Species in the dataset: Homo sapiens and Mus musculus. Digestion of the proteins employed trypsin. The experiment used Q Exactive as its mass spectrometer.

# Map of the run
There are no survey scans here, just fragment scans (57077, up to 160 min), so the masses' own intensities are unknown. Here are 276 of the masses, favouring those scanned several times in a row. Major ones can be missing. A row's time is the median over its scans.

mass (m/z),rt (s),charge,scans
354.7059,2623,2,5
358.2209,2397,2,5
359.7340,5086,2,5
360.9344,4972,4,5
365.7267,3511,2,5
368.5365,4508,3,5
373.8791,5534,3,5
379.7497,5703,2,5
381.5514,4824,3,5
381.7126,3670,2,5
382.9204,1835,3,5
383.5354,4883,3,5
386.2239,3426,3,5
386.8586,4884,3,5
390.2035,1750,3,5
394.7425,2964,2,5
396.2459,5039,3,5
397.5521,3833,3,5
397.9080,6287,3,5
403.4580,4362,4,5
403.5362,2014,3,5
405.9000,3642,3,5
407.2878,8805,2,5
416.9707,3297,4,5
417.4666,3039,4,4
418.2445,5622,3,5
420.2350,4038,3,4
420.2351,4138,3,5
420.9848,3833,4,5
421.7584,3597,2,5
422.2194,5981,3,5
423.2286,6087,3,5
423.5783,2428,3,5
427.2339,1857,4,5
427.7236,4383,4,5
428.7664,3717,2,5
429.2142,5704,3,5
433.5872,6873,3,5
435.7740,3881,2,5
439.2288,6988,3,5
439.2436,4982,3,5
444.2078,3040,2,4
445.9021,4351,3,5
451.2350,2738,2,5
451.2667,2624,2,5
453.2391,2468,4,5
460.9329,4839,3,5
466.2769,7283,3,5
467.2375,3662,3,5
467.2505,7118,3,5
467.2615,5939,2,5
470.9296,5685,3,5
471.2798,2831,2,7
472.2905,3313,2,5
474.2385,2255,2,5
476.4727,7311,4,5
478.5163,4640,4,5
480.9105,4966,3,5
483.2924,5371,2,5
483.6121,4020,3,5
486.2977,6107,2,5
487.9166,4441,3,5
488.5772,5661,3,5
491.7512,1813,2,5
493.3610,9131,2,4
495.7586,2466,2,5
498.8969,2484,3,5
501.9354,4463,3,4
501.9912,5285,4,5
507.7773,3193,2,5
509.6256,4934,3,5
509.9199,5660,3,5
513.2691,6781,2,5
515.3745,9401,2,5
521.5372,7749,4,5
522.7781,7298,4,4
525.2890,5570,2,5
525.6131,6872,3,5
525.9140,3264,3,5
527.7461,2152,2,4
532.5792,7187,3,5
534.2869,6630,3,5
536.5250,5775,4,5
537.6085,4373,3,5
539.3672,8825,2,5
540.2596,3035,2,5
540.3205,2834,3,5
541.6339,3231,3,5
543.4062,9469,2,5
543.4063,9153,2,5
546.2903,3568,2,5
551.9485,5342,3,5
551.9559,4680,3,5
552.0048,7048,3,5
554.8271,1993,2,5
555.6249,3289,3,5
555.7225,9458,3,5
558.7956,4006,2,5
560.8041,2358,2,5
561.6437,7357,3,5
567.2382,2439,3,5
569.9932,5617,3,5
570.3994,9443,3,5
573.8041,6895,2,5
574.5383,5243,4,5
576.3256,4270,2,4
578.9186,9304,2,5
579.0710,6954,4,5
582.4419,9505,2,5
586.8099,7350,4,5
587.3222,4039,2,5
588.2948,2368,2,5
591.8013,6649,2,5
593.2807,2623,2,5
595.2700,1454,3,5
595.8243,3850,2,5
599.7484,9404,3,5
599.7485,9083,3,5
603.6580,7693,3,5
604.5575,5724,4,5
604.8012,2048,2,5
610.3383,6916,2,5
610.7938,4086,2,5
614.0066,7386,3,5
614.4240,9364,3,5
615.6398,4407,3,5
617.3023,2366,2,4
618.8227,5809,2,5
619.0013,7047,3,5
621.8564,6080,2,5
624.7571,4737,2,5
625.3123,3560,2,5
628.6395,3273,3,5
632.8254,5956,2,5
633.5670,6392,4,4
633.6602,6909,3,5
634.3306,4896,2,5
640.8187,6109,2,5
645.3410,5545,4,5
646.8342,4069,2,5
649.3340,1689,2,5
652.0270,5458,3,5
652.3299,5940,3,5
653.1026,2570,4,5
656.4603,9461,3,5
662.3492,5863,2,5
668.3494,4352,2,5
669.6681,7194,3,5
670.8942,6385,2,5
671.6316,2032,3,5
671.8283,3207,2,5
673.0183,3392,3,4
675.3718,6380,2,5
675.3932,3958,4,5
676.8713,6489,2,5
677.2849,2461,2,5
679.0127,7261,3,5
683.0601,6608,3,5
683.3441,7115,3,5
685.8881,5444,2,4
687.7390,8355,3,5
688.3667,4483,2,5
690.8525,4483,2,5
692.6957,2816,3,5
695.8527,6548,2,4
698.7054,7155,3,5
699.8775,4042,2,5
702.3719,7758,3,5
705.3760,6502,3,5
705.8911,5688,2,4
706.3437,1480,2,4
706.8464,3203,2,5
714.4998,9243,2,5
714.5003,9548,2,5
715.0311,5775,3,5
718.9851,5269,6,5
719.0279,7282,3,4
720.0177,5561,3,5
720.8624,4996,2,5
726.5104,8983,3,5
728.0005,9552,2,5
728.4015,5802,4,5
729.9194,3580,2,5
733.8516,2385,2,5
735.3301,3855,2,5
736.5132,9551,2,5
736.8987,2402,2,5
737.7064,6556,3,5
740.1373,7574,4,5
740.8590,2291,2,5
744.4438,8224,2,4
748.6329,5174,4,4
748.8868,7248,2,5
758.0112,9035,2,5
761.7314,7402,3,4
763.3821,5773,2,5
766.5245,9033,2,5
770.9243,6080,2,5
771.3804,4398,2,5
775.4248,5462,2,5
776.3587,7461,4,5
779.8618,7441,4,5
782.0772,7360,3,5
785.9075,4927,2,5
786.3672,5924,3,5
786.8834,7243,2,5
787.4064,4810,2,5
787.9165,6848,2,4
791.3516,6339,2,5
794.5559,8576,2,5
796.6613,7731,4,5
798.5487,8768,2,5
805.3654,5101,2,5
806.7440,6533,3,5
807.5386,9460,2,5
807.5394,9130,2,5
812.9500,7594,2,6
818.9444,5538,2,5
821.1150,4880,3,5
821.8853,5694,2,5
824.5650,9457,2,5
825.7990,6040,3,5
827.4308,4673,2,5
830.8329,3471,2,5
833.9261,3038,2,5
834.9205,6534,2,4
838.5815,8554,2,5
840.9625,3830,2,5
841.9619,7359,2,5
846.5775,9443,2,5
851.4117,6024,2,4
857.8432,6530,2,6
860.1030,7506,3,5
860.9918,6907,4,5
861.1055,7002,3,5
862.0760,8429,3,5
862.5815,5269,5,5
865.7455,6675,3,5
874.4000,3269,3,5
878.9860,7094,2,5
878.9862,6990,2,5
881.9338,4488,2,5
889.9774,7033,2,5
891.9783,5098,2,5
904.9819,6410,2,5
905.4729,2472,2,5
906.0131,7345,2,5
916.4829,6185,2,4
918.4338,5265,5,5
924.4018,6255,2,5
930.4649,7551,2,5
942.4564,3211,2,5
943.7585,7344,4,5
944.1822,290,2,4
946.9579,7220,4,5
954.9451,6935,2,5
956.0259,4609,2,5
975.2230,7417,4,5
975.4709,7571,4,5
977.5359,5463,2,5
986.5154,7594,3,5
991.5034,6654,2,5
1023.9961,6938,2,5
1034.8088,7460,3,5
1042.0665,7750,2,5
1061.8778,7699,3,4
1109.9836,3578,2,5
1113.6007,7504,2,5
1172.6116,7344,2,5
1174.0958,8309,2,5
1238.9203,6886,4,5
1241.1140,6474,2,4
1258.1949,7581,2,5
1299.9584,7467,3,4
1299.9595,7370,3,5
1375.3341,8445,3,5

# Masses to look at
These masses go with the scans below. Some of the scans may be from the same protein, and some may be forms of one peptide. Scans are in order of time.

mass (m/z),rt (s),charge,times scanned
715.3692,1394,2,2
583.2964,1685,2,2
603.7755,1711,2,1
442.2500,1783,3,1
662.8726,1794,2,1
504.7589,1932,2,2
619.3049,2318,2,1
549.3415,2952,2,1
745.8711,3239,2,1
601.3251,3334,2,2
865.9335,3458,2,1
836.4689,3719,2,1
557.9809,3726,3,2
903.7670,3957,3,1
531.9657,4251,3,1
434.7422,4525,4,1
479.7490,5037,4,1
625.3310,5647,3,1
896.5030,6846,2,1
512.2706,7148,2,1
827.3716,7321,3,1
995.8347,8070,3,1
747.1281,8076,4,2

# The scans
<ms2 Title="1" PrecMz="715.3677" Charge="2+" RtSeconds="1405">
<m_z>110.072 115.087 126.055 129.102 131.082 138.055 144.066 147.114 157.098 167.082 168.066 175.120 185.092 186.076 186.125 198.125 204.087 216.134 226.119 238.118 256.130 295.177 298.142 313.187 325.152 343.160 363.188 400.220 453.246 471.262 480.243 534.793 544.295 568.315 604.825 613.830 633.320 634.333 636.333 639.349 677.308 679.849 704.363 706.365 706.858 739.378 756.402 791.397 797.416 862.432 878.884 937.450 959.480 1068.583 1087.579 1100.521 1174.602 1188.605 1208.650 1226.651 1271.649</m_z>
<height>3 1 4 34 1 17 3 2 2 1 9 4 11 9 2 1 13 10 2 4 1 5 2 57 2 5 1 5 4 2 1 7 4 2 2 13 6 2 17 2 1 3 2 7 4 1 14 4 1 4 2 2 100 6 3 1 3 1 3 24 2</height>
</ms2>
Likeliest peptide: unidentified

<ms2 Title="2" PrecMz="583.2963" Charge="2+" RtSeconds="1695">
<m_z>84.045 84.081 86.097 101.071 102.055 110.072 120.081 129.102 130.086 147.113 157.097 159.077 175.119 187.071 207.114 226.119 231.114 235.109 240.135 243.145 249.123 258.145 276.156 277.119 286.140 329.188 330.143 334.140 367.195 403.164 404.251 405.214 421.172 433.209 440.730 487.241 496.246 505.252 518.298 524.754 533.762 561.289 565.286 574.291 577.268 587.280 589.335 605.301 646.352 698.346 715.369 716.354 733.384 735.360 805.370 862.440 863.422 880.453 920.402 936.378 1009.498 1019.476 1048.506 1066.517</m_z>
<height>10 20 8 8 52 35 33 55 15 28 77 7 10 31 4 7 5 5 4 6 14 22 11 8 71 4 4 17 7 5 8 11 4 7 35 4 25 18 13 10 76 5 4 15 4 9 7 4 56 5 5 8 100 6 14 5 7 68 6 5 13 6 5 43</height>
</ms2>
Likeliest peptide: VGEFSGANKEK - secure, 99%
Peak identities: y1 147.113 | y2 276.156 | y3 404.251 | y4 518.298 | y5 589.335 | y6 646.352 | y7 733.384 | y7 2+ 367.195 | y8 880.453 | y8 2+ 440.730 | y9 1009.498 | y9 2+ 505.252 | y10 1066.517 | y10 2+ 533.762 | b2 157.097 | b3 286.140 | b4 433.209 | b10 1019.476 | y1-NH3 130.086 | y7-H2O 715.369 | y7-NH3 716.354 | y8-H2O 862.440 | y8-NH3 863.422 | y9-H2O 2+ 496.246 | y10-H2O 1048.506 | y10-H2O 2+ 524.754 | a2 129.102 | a3 258.145 | a4 405.214 | p-H2O 2+ 574.291 | internal-GE-CO 159.077 | internal-GE 187.071 | internal-FS-CO 207.114 | internal-FS 235.109 | internal-NK 243.145 | internal-EF-CO 249.123 | internal-EF 277.119 | internal-SGAN 330.143 | internal-GEF 334.140 | internal-GEFS 421.172 | E-H2O immonium 84.045 | K-NH3 immonium 84.081 | E immonium 102.055 | F immonium 120.081

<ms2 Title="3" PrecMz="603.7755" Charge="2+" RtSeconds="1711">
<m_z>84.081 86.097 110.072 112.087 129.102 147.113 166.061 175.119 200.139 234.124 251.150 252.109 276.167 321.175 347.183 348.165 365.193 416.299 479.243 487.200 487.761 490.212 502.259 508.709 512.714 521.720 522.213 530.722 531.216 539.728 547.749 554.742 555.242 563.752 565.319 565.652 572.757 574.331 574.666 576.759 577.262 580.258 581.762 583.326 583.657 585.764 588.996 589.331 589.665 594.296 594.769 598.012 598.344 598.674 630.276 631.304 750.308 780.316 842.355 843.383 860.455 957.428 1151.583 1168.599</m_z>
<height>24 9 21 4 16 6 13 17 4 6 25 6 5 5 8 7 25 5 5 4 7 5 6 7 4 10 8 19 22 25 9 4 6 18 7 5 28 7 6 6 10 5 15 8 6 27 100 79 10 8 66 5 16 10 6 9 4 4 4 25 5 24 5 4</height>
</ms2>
Likeliest peptide: unknown

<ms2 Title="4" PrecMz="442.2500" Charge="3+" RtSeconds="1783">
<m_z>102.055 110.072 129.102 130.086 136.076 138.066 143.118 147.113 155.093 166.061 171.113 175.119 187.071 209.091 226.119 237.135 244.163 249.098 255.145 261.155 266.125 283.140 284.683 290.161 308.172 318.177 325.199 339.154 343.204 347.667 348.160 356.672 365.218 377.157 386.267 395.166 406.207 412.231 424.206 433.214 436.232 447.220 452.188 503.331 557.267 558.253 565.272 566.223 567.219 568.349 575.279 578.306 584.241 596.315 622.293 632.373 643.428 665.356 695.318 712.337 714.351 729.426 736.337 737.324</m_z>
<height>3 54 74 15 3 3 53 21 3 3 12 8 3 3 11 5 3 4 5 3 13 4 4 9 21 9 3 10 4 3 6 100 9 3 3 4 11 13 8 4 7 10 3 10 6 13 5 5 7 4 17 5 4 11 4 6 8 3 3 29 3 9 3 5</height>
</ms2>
Likeliest peptide: SRPAPSPESIKR - probable, 90%
Peak identities: y1 175.119 | y4 503.331 | y5 632.373 | y6 729.426 | y6 2+ 365.218 | b4 412.231 | b5 2+ 255.145 | b6 596.315 | b6-H2O 578.306 | E immonium 102.055

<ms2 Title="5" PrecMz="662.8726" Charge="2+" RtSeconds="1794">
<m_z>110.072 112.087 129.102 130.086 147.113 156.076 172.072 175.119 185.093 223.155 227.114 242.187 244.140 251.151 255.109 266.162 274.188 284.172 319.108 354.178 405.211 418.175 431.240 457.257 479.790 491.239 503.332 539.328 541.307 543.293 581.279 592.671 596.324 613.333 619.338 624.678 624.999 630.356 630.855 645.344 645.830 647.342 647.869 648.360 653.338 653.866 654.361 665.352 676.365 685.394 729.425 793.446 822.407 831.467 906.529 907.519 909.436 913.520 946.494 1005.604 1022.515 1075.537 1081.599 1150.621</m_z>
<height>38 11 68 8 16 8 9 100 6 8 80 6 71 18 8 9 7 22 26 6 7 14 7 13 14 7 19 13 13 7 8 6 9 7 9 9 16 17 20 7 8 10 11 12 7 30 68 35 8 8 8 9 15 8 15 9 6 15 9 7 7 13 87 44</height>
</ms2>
The same neutral mass as scan 4, in a different charge state and at about the same time. The peaks in common include scan 4's b6, y1, y4 and y6.
Likeliest peptide: SRPAPSPESIKR - secure, 99%
Peak identities: y1 175.119 | y4 503.332 | y6 729.425 | y8 913.520 | y8 2+ 457.257 | y10 1081.599 | y10 2+ 541.307 | b2 244.140 | b6 596.324 | b8 822.407 | b9 909.436 | b10 1022.515 | b11 1150.621 | b2-NH3 227.114 | p-H2O 2+ 653.866 | p-NH3 2+ 654.361 | internal-PS 185.093 | internal-IK 242.187 | R-NH3 immonium 112.087

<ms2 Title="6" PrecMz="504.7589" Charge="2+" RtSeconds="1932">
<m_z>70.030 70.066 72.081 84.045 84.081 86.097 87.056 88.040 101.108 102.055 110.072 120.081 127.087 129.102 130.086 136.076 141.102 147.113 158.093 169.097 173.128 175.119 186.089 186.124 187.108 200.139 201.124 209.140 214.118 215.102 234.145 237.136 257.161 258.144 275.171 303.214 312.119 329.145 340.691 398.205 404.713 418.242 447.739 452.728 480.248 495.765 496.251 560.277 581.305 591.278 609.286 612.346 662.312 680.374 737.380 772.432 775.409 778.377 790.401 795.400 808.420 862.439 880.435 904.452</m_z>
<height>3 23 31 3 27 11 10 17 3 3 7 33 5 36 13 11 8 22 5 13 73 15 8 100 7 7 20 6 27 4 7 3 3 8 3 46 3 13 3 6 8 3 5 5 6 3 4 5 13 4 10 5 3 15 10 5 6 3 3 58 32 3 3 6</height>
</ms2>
Likeliest peptide: NVDVYDKR - secure, 99%
Peak identities: y1 175.119 | y2 303.214 | y3 418.242 | y4 581.305 | y5 680.374 | y5 2+ 340.691 | y6 795.400 | y6 2+ 398.205 | y7 2+ 447.739 | b2 214.118 | b3 329.145 | b5 591.278 | y1-NH3 158.093 | y6-NH3 778.377 | b3-NH3 312.119 | a1 87.056 | a2 186.124 | p-NH3 2+ 496.251 | internal-VD-CO 187.108 | internal-VD 215.102 | V immonium 72.081 | K-NH3 immonium 84.081 | D immonium 88.040 | K immonium 101.108 | Y immonium 136.076
Probably mixed in: SIAKEGFEK [z=2] - y1 147.113 | b2 201.124 | y4 480.248 | y5 609.286 | y6 737.380 | y7 808.420

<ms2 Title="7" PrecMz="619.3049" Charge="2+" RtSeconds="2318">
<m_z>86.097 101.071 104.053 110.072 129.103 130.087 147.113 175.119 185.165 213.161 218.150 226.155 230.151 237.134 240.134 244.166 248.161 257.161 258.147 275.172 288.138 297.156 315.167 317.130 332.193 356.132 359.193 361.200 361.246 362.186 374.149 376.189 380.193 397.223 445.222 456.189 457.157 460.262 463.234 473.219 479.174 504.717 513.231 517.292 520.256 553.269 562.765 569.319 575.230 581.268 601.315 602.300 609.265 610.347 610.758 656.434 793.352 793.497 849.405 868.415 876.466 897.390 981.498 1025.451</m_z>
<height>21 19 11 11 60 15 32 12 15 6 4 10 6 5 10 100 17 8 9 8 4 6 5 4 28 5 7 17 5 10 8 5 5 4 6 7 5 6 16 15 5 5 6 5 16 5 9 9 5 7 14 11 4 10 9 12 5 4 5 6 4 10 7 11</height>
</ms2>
Likeliest peptide: IVQAEGEAEAAK + a sodium ion in place of a proton (+21.982 Da) (site open) - uncertain, 40%
Peak identities: y1 147.113 | y2 218.150 | y9 897.390 | y10 1025.451 | y10 2+ 513.231 | y11 2+ 562.765 | b2 213.161 | y1-H2O 129.103 | y1-NH3 130.087 | y10-NH3 2+ 504.717 | a2 185.165 | L/I immonium 86.097 | Q immonium 101.071

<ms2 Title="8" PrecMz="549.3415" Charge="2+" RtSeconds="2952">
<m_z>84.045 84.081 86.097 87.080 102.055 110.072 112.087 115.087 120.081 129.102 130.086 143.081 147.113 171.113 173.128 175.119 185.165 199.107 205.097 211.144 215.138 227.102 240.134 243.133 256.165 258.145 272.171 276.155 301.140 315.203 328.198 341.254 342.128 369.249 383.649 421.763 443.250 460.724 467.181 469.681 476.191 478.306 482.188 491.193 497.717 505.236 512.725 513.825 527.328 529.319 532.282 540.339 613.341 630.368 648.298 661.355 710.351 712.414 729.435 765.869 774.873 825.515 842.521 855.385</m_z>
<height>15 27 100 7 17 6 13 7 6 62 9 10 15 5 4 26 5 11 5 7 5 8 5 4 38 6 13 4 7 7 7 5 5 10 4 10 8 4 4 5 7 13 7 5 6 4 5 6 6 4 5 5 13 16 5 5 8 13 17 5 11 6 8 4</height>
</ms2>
Likeliest peptide: AALLVTTRPR - secure, 99%
Peak identities: y1 175.119 | y2 272.171 | y4 529.319 | y5 630.368 | y6 729.435 | y7 842.521 | y7 2+ 421.763 | y8 2+ 478.306 | y9 2+ 513.825 | b2 143.081 | b3 256.165 | b4 369.249 | y5-NH3 613.341 | y6-NH3 712.414 | a2 115.087 | a4 341.254 | p-H2O 2+ 540.339 | L/I immonium 86.097 | R-NH3 immonium 112.087

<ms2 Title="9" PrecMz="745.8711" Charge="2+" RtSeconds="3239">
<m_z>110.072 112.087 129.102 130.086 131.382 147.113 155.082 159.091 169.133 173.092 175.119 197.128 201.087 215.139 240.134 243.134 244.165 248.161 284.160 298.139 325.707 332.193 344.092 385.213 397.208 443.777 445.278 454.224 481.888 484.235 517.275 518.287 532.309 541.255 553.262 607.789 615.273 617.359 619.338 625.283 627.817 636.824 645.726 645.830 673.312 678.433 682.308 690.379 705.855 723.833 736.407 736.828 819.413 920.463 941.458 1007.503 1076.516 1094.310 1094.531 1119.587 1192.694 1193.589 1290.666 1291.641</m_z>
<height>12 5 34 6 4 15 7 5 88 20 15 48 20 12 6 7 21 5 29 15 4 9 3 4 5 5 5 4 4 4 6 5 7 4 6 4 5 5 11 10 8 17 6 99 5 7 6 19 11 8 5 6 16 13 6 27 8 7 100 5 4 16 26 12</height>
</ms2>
Likeliest peptide: AEPVSSTEASSLGQK - secure, 99%
Peak identities: y1 147.113 | y3 332.193 | y4 445.278 | y5 532.309 | y6 619.338 | y7 690.379 | y8 819.413 | y9 920.463 | y10 1007.503 | y11 1094.531 | y12 1193.589 | y13 1290.666 | y13 2+ 645.830 | b2 201.087 | b3 298.139 | b4 397.208 | b5 484.235 | y1-H2O 129.102 | y1-NH3 130.086 | y11-H2O 1076.516 | y13-H2O 2+ 636.824 | b6-H2O 553.262 | a2 173.092 | internal-PV-CO 169.133 | internal-PV 197.128 | internal-PVS 284.160

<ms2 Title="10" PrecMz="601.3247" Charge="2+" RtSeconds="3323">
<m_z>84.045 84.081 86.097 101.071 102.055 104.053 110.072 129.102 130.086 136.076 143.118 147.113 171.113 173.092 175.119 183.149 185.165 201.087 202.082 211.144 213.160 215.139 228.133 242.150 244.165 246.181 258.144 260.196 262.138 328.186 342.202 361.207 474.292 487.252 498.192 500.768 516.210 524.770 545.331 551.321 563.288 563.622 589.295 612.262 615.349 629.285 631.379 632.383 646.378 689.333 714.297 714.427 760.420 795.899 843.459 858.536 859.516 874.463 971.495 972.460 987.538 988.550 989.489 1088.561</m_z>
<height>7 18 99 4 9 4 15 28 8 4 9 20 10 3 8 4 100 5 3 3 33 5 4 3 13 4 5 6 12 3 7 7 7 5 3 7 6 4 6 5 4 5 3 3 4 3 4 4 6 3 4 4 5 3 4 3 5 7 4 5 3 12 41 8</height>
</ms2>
Likeliest peptide: LVDNNTALVDK - secure, 99%
Peak identities: y1 147.113 | y2 262.138 | y3 361.207 | y4 474.292 | y5 545.331 | y6 646.378 | y7 760.420 | y8 874.463 | y9 989.489 | y10 1088.561 | b2 213.160 | b3 328.186 | y1-H2O 129.102 | y1-NH3 130.086 | y9-NH3 972.460 | a2 185.165 | internal-TA 173.092 | K-NH3 immonium 84.081 | L/I immonium 86.097

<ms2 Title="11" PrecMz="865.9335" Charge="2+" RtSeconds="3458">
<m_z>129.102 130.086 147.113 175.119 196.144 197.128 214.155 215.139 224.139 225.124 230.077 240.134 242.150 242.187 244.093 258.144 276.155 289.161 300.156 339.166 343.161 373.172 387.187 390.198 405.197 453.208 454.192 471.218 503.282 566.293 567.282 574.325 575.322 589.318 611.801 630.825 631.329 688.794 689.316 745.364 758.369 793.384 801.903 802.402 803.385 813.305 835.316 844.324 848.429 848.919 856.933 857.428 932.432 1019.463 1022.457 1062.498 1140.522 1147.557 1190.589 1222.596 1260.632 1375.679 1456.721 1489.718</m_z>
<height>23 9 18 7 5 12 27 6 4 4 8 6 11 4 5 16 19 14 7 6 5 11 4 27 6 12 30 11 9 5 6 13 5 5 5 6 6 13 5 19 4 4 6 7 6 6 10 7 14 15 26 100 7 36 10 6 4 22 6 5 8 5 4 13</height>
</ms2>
Likeliest peptide: QINDLKSENDALNEK - secure, 99%
Peak identities: y1 147.113 | y2 276.155 | y3 390.198 | y4 503.282 | y5 574.325 | y7 803.385 | y8 932.432 | y9 1019.463 | y10 1147.557 | y11 1260.632 | y11 2+ 630.825 | y12 1375.679 | y13 1489.718 | y13 2+ 745.364 | y14 2+ 801.903 | b2 242.150 | b4 471.218 | y1-H2O 129.102 | y1-NH3 130.086 | y2-H2O 258.144 | y3-NH3 373.172 | y14-NH3 2+ 793.384 | b2-H2O 224.139 | b2-NH3 225.124 | b3-NH3 339.166 | b4-H2O 453.208 | b4-NH3 454.192 | b5-H2O 566.293 | b5-NH3 567.282 | b10-NH3 1140.522 | a2 214.155 | p-H2O 2+ 856.933 | internal-ND 230.077 | internal-LK 242.187 | internal-EN 244.093 | internal-IND 343.161 | y11 2+ 13C 631.329 | y14 2+ 13C 802.402
Probably mixed in: ELGLEKDDKDAIEEK [z=2] - b3 300.156 | y3 405.197 | y5 589.318 | y9 1062.498 | y10 1190.589 | b13 1456.721

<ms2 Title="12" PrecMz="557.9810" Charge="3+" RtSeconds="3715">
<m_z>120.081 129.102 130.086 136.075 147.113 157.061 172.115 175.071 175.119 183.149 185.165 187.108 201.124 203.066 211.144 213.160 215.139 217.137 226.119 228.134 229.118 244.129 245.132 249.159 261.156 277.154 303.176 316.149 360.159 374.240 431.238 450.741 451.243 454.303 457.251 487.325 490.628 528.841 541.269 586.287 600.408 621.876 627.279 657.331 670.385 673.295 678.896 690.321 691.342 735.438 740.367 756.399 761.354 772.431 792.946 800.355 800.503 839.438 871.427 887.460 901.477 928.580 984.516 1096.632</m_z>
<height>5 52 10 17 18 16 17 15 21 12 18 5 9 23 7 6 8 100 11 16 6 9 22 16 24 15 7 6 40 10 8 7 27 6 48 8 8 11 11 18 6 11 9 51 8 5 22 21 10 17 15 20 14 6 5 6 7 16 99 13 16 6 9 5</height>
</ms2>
Likeliest peptide: SDLNADKKAEILINK - secure, 99%
Peak identities: y1 147.113 | y2 261.156 | y3 374.240 | y4 487.325 | y5 600.408 | y8 928.580 | y9 2+ 528.841 | y11 2+ 621.876 | y12 2+ 678.896 | y13 2+ 735.438 | y13 3+ 490.628 | y14 2+ 792.946 | b2 203.066 | b3 316.149 | y1-H2O 129.102 | y1-NH3 130.086 | y2-NH3 244.129 | y12-NH3 2+ 670.385 | a2 175.071

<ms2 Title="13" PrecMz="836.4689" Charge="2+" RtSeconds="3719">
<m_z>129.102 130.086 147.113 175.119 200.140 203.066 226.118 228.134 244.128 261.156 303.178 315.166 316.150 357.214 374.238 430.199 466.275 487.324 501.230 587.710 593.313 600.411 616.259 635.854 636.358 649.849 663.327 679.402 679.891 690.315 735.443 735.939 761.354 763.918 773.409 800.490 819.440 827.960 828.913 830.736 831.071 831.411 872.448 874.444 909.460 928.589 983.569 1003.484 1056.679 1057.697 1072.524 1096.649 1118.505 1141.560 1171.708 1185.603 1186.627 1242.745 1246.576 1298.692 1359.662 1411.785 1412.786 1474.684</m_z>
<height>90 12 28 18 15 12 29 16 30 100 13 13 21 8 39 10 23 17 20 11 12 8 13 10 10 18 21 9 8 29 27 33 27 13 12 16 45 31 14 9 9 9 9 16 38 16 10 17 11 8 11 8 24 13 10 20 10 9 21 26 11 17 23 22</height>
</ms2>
Same neutral mass as scan 12, in a different charge state and at about the same time. Shared peaks include that scan's b3, y1, y2, y3, y4, y5, y8 and y13 2+.
Likeliest peptide: SDLNADKKAEILINK - secure, 99%
Peak identities: y1 147.113 | y2 261.156 | y3 374.238 | y4 487.324 | y5 600.411 | y7 800.490 | y8 928.589 | y9 1056.679 | y10 1171.708 | y11 1242.745 | y13 2+ 735.443 | b2 203.066 | b3 316.150 | b4 430.199 | b5 501.230 | b6 616.259 | b8 872.448 | b10 1072.524 | b11 1185.603 | b11 2+ 593.313 | b12 1298.692 | b12 2+ 649.849 | b13 1411.785 | y1-H2O 129.102 | y1-NH3 130.086 | y2-NH3 244.128 | y3-NH3 357.214 | p-NH3 2+ 827.960 | internal-LN 228.134 | y13 2+ 13C 735.939 | b13 13C 1412.786
Probably mixed in: AKDLQDELAGNSEQR [z=2] - y1 175.119 | b2 200.140 | y2 303.178 | b3 315.166 | y6 690.315 | y7 761.354 | y8 874.444 | y9 1003.484 | y10 1118.505 | y13 1474.684

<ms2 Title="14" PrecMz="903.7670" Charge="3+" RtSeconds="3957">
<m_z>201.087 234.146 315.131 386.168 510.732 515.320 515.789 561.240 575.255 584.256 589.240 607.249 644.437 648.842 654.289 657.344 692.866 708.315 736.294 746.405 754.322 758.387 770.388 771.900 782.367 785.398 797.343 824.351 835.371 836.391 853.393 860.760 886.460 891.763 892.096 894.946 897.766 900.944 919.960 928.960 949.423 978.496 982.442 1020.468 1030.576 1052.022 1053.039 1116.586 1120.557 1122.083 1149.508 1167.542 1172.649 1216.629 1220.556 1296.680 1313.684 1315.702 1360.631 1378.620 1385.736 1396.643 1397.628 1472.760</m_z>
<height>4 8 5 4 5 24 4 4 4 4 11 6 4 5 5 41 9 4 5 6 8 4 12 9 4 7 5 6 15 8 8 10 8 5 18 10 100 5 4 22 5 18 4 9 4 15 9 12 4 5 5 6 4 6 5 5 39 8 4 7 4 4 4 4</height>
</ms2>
Likeliest peptide: EPENHFVGGAEASAPGEAGRPLNSTSK - probable, 90%
Peak identities: y2 234.146 | y7 746.405 | y10 1030.576 | y10 2+ 515.789 | y12 1216.629 | y13 1313.684 | y13 2+ 657.344 | y14 2+ 692.866 | y16 2+ 771.900 | y20 2+ 928.960 | y21 2+ 978.496 | y22 2+ 1052.022 | y23 2+ 1120.557 | y26 3+ 860.760 | b5 607.249 | b6 754.322 | b7 853.393 | b11 2+ 584.256 | b20 2+ 982.442 | y13-NH3 2+ 648.842 | y20-H2O 2+ 919.960 | b5-H2O 589.240 | b7-H2O 835.371 | b9-H2O 949.423 | b10-H2O 1020.468 | b10-H2O 2+ 510.732 | b11-H2O 1149.508 | b11-H2O 2+ 575.255 | b12-H2O 1220.556 | b13-H2O 2+ 654.289 | b14-H2O 1378.620 | p-H2O 3+ 897.766 | internal-AE 201.087 | internal-GGAE 315.131

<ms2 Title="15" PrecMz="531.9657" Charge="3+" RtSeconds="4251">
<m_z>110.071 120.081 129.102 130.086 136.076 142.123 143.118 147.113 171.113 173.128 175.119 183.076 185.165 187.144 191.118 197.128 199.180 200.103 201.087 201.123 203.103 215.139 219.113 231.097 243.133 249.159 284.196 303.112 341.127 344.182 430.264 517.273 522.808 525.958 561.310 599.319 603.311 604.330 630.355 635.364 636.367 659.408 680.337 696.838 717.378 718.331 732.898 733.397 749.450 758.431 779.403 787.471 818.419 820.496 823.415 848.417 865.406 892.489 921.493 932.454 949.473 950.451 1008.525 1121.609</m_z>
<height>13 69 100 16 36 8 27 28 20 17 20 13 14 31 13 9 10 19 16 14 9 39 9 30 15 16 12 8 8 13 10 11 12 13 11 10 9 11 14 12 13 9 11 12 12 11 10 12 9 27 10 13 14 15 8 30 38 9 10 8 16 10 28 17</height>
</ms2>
Likeliest peptide: KTEIISYPRPNFK picked at isotope +1 - secure, 99%
Peak identities: y1 147.113 | y6 758.431 | y7 921.493 | y8 1008.525 | y9 1121.609 | y9 2+ 561.310 | y12 2+ 732.898 | y1-H2O 129.102 | y1-NH3 130.086 | p-NH3 3+ 525.958 | internal-TEI 344.182 | F immonium 120.081 | Y immonium 136.076 | y12 2+ 13C 733.397

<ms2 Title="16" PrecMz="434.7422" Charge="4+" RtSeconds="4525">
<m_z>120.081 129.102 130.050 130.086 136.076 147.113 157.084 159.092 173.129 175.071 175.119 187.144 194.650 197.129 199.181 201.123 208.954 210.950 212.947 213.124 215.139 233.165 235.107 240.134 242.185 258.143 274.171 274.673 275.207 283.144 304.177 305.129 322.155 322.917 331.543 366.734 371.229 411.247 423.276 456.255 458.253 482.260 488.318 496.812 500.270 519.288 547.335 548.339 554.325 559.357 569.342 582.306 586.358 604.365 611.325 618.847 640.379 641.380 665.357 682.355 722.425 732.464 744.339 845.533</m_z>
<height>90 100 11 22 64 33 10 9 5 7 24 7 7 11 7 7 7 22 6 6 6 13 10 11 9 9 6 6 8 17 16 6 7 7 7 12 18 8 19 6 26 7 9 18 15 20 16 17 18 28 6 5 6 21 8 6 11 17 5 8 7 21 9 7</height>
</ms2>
Likeliest peptide: unidentified

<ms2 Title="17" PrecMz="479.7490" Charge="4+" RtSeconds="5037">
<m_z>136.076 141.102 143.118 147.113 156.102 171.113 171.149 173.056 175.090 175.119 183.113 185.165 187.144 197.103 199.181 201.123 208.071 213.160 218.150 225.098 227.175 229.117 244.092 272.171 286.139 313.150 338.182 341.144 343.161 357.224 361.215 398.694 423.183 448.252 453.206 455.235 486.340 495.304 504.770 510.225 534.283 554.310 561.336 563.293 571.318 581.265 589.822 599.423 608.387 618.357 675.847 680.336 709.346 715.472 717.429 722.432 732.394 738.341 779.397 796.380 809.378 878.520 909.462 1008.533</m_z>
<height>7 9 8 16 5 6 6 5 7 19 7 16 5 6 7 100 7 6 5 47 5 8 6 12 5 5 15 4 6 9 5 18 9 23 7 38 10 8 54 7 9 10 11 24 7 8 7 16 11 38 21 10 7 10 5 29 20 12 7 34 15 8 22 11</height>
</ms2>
Likeliest peptide: unidentified

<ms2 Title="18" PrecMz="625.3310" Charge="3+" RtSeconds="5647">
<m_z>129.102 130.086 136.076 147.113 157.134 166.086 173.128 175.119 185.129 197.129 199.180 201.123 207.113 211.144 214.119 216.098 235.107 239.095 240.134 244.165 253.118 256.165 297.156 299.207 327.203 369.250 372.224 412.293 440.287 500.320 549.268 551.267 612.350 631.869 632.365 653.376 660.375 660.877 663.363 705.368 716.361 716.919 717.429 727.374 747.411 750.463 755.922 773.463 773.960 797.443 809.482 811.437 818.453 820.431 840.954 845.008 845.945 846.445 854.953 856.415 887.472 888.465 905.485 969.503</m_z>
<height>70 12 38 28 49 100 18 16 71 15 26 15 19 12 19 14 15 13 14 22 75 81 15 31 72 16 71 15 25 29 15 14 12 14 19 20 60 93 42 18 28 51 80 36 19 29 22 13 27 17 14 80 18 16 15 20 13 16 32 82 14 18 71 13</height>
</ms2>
Likeliest peptide: KGQLNADEISLRPAQSF - secure, 99%
Peak identities: y1 166.086 | y2 253.118 | y5 549.268 | y6 705.368 | y7 818.453 | y8 905.485 | b6 612.350 | b7 727.374 | b8 856.415 | b9 969.503 | b12 2+ 663.363 | b14 2+ 747.411 | b15 2+ 811.437 | b16 2+ 854.953 | y2-H2O 235.107 | y8-H2O 887.472 | y8-NH3 888.465 | b3-NH3 297.156 | b16-H2O 2+ 845.945 | b16-NH3 2+ 846.445

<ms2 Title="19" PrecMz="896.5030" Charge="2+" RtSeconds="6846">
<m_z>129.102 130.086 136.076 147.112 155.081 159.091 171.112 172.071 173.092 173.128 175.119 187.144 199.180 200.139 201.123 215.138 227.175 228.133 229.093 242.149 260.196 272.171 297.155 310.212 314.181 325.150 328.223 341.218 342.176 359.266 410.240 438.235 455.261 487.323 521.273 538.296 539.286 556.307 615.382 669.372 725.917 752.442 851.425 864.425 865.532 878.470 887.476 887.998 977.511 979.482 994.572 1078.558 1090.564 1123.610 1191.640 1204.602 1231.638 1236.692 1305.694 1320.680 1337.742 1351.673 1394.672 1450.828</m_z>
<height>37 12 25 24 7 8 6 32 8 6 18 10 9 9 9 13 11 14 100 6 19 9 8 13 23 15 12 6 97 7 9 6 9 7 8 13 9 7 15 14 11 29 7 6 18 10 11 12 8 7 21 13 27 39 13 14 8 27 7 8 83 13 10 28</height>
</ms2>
Likeliest peptide: NGGLITLEELHQQVLK - secure, 99%
Peak identities: y1 147.112 | y2 260.196 | y3 359.266 | y4 487.323 | y5 615.382 | y6 752.442 | y7 865.532 | y8 994.572 | y9 1123.610 | y10 1236.692 | y11 1337.742 | y11 2+ 669.372 | y12 1450.828 | y12 2+ 725.917 | b2 172.071 | b3 229.093 | b4 342.176 | b5 455.261 | b6 556.307 | y1-H2O 129.102 | y1-NH3 130.086 | b4-NH3 325.150 | b5-NH3 438.235 | b6-H2O 538.296 | b6-NH3 539.286 | a4 314.181 | internal-GL 171.112 | internal-IT-CO 187.144 | internal-LI-CO 199.180 | internal-QV-CO 200.139 | internal-IT 215.138 | internal-LI 227.175 | internal-QV 228.133 | internal-LIT-H2O 310.212 | internal-LIT 328.223 | internal-QVL 341.218

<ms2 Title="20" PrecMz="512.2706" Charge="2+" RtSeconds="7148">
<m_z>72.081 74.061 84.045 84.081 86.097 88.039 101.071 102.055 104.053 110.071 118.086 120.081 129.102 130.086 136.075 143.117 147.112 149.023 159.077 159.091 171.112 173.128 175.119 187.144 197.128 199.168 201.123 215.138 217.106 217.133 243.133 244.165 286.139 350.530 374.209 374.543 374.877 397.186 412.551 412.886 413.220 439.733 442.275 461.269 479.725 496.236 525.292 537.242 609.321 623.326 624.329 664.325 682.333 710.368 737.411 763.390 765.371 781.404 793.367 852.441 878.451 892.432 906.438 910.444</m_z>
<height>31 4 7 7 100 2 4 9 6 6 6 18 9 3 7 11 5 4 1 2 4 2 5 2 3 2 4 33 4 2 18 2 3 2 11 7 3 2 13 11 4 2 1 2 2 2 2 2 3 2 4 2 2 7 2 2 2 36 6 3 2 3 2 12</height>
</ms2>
Likeliest peptide: LEATINELV, carrying a sodium ion in place of a proton (+21.982 Da) at an undetermined site - probable, 90%
Peak identities: y1 118.086 | y4 496.236 | y5 609.321 | y6 710.368 | y7 781.404 | y8 910.444 | b2 243.133 | b7 793.367 | y7-H2O 763.390 | y8-H2O 892.432 | b6-H2O 624.329 | a2 215.138 | a7 765.371 | V immonium 72.081 | T immonium 74.061 | E-H2O immonium 84.045 | L/I immonium 86.097 | E immonium 102.055

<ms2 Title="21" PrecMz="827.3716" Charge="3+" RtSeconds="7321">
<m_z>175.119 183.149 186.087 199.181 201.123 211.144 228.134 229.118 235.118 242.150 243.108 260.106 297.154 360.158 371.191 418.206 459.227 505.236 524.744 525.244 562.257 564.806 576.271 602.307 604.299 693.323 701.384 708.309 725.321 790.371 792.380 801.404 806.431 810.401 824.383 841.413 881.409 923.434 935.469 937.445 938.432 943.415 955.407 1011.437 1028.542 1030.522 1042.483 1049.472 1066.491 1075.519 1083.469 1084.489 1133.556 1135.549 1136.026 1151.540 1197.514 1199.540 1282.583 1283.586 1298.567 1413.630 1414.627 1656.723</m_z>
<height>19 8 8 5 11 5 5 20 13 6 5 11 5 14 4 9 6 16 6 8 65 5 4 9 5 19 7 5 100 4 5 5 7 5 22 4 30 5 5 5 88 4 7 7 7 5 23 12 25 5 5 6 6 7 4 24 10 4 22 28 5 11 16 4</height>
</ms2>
Likeliest peptide: LDMVPHLETDMMQGGVYGSGGER picked at isotope +1 - probable, 90%
Peak identities: y1 175.119 | y4 418.206 | y5 505.236 | y6 562.257 | y7 725.321 | y8 824.383 | y9 881.409 | y10 938.432 | y11 1066.491 | b2 229.118 | b3 360.158 | b4 459.227 | b8 935.469 | b10 1151.540 | b10 2+ 576.271 | b11 1282.583 | b12 1413.630 | y11-NH3 1049.472 | y11-H2O 2+ 524.744 | a2 201.123 | internal-QG 186.087 | internal-PH 235.118 | internal-QGG 243.108 | internal-MQ 260.106 | internal-PHLETD 693.323 | y11-H2O 2+ 13C 525.244 | b11 13C 1283.586 | b12 13C 1414.627

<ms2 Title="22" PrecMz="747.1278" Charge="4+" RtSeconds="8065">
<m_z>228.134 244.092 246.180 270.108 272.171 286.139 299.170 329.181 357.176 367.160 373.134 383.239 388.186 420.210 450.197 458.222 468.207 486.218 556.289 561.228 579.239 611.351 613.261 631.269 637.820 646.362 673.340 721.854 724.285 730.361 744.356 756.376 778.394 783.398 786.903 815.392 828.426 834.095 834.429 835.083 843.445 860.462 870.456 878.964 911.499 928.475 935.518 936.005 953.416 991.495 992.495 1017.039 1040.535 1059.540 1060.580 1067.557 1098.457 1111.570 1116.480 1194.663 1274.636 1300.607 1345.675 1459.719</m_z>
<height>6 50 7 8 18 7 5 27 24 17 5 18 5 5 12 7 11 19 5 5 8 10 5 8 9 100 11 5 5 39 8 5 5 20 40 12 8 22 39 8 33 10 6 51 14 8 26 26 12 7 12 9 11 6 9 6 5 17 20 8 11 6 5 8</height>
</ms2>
Likeliest peptide: DAGIEPGPDTYLALLNAYAEKGDIDHVK - secure, 99%
Peak identities: y2 246.180 | y3 383.239 | y5 611.351 | y7 783.398 | y8 911.499 | y9 1040.535 | y10 1111.570 | y10 2+ 556.289 | y11 1274.636 | y11 2+ 637.820 | y12 1345.675 | y12 2+ 673.340 | y13 1459.719 | y13 2+ 730.361 | y14 2+ 786.903 | y15 2+ 843.445 | y16 2+ 878.964 | y18 2+ 1017.039 | y19 2+ 1067.557 | y23 3+ 834.095 | b3 244.092 | b4 357.176 | b5 486.218 | b10 953.416 | b11 1116.480 | b13 1300.607 | y13-NH3 2+ 721.854 | y14-NH3 2+ 778.394 | y16-NH3 2+ 870.456 | b5-H2O 468.207 | a4 329.181 | a5 458.222 | internal-LN 228.134 | internal-GPD 270.108 | internal-GDI 286.139 | internal-LNA 299.170 | internal-PGPD 367.160 | internal-PGPDTY 631.269 | y23 3+ 13C 834.429

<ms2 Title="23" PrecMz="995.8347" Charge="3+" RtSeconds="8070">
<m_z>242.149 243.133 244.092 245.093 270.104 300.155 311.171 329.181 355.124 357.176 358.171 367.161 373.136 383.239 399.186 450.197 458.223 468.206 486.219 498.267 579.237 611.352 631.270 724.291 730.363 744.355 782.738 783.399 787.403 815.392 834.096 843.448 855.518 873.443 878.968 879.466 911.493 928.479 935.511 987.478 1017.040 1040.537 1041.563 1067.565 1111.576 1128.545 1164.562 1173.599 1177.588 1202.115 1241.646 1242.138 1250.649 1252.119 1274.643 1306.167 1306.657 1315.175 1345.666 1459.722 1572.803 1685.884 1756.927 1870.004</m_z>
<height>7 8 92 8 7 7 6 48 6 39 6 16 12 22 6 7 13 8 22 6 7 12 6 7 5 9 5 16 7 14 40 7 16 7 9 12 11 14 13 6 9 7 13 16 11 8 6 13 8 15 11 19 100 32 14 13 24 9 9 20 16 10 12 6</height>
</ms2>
The same neutral mass as scan 22, in a different charge state and at about the same time. The peaks in common include that scan's y11, y12, y13, y13 2+, y15 2+, y16 2+, y18 2+ and y19 2+.
Likeliest peptide: DAGIEPGPDTYLALLNAYAEKGDIDHVK - secure, 99%
Peak identities: y3 383.239 | y4 498.267 | y5 611.352 | y7 783.399 | y8 911.493 | y9 1040.537 | y10 1111.576 | y11 1274.643 | y12 1345.666 | y13 1459.722 | y13 2+ 730.363 | y14 1572.803 | y15 1685.884 | y15 2+ 843.448 | y16 1756.927 | y16 2+ 878.968 | y17 1870.004 | y17 2+ 935.511 | y18 2+ 1017.040 | y19 2+ 1067.565 | y21 2+ 1173.599 | y22 2+ 1202.115 | y23 2+ 1250.649 | y24 2+ 1315.175 | b3 244.092 | b4 357.176 | b5 486.219 | y23-H2O 2+ 1241.646 | y23-NH3 2+ 1242.138 | y24-H2O 2+ 1306.167 | y24-NH3 2+ 1306.657 | b5-H2O 468.206 | a4 329.181 | a5 458.223 | internal-AGI 242.149 | internal-IE 243.133 | internal-GIE 300.155 | internal-PGPD 367.161 | internal-PGPDTY 631.270 | y16 2+ 13C 879.466

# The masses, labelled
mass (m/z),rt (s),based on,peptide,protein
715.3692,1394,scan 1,unknown,-
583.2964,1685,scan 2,VGEFSGANKEK,TXN
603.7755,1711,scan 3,unknown,-
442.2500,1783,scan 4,SRPAPSPESIKR,DDX54
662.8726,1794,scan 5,SRPAPSPESIKR,DDX54
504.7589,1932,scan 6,NVDVYDKR,EIF4G2
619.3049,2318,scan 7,"IVQAEGEAEAAK plus a sodium ion in place of a proton (+21.982 Da), site not determined (only a guess)","PHB2, if the peptide is right"
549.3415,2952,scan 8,AALLVTTRPR,NLRP2 (or a close relative)
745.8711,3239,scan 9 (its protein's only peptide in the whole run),AEPVSSTEASSLGQK,GPRIN1 (rests on one peptide)
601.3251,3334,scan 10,LVDNNTALVDK,MTUS1
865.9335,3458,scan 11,QINDLKSENDALNEK,MTUS1
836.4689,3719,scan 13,SDLNADKKAEILINK,MTUS1
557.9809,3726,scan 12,SDLNADKKAEILINK,MTUS1
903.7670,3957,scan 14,EPENHFVGGAEASAPGEAGRPLNSTSK,SHANK2
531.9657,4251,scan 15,KTEIISYPRPNFK picked at isotope +1,MTUS1
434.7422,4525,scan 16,unknown,-
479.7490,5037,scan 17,unknown,-
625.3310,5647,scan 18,KGQLNADEISLRPAQSF,EIF4G2
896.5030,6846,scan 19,NGGLITLEELHQQVLK,SNF8
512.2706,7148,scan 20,LEATINELV with a sodium ion in place of a proton (+21.982 Da); the site is not settled,TXN
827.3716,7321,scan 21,LDMVPHLETDMMQGGVYGSGGER picked at isotope +1,AKAP8L
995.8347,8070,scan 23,DAGIEPGPDTYLALLNAYAEKGDIDHVK,LRPPRC
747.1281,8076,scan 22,DAGIEPGPDTYLALLNAYAEKGDIDHVK,LRPPRC

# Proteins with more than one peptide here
- Scans 2 and 20: 2 peptides of Thioredoxin (TXN, P10599). These scans cover residues 86-105 of its 105 residues.
- Scans 6 and 18: 2 peptides of Eukaryotic translation initiation factor 4 gamma 2 (EIF4G2, P78344). These scans cover residues 181-188 and 464-480 of its 907 residues.
- Scans 10, 11, 12, 13 and 15: 4 peptides of Microtubule-associated tumor suppressor 1 (MTUS1, Q9ULD2). These scans cover residues 496-508, 559-573, 1098-1112 and 1167-1177 of its 1270 residues.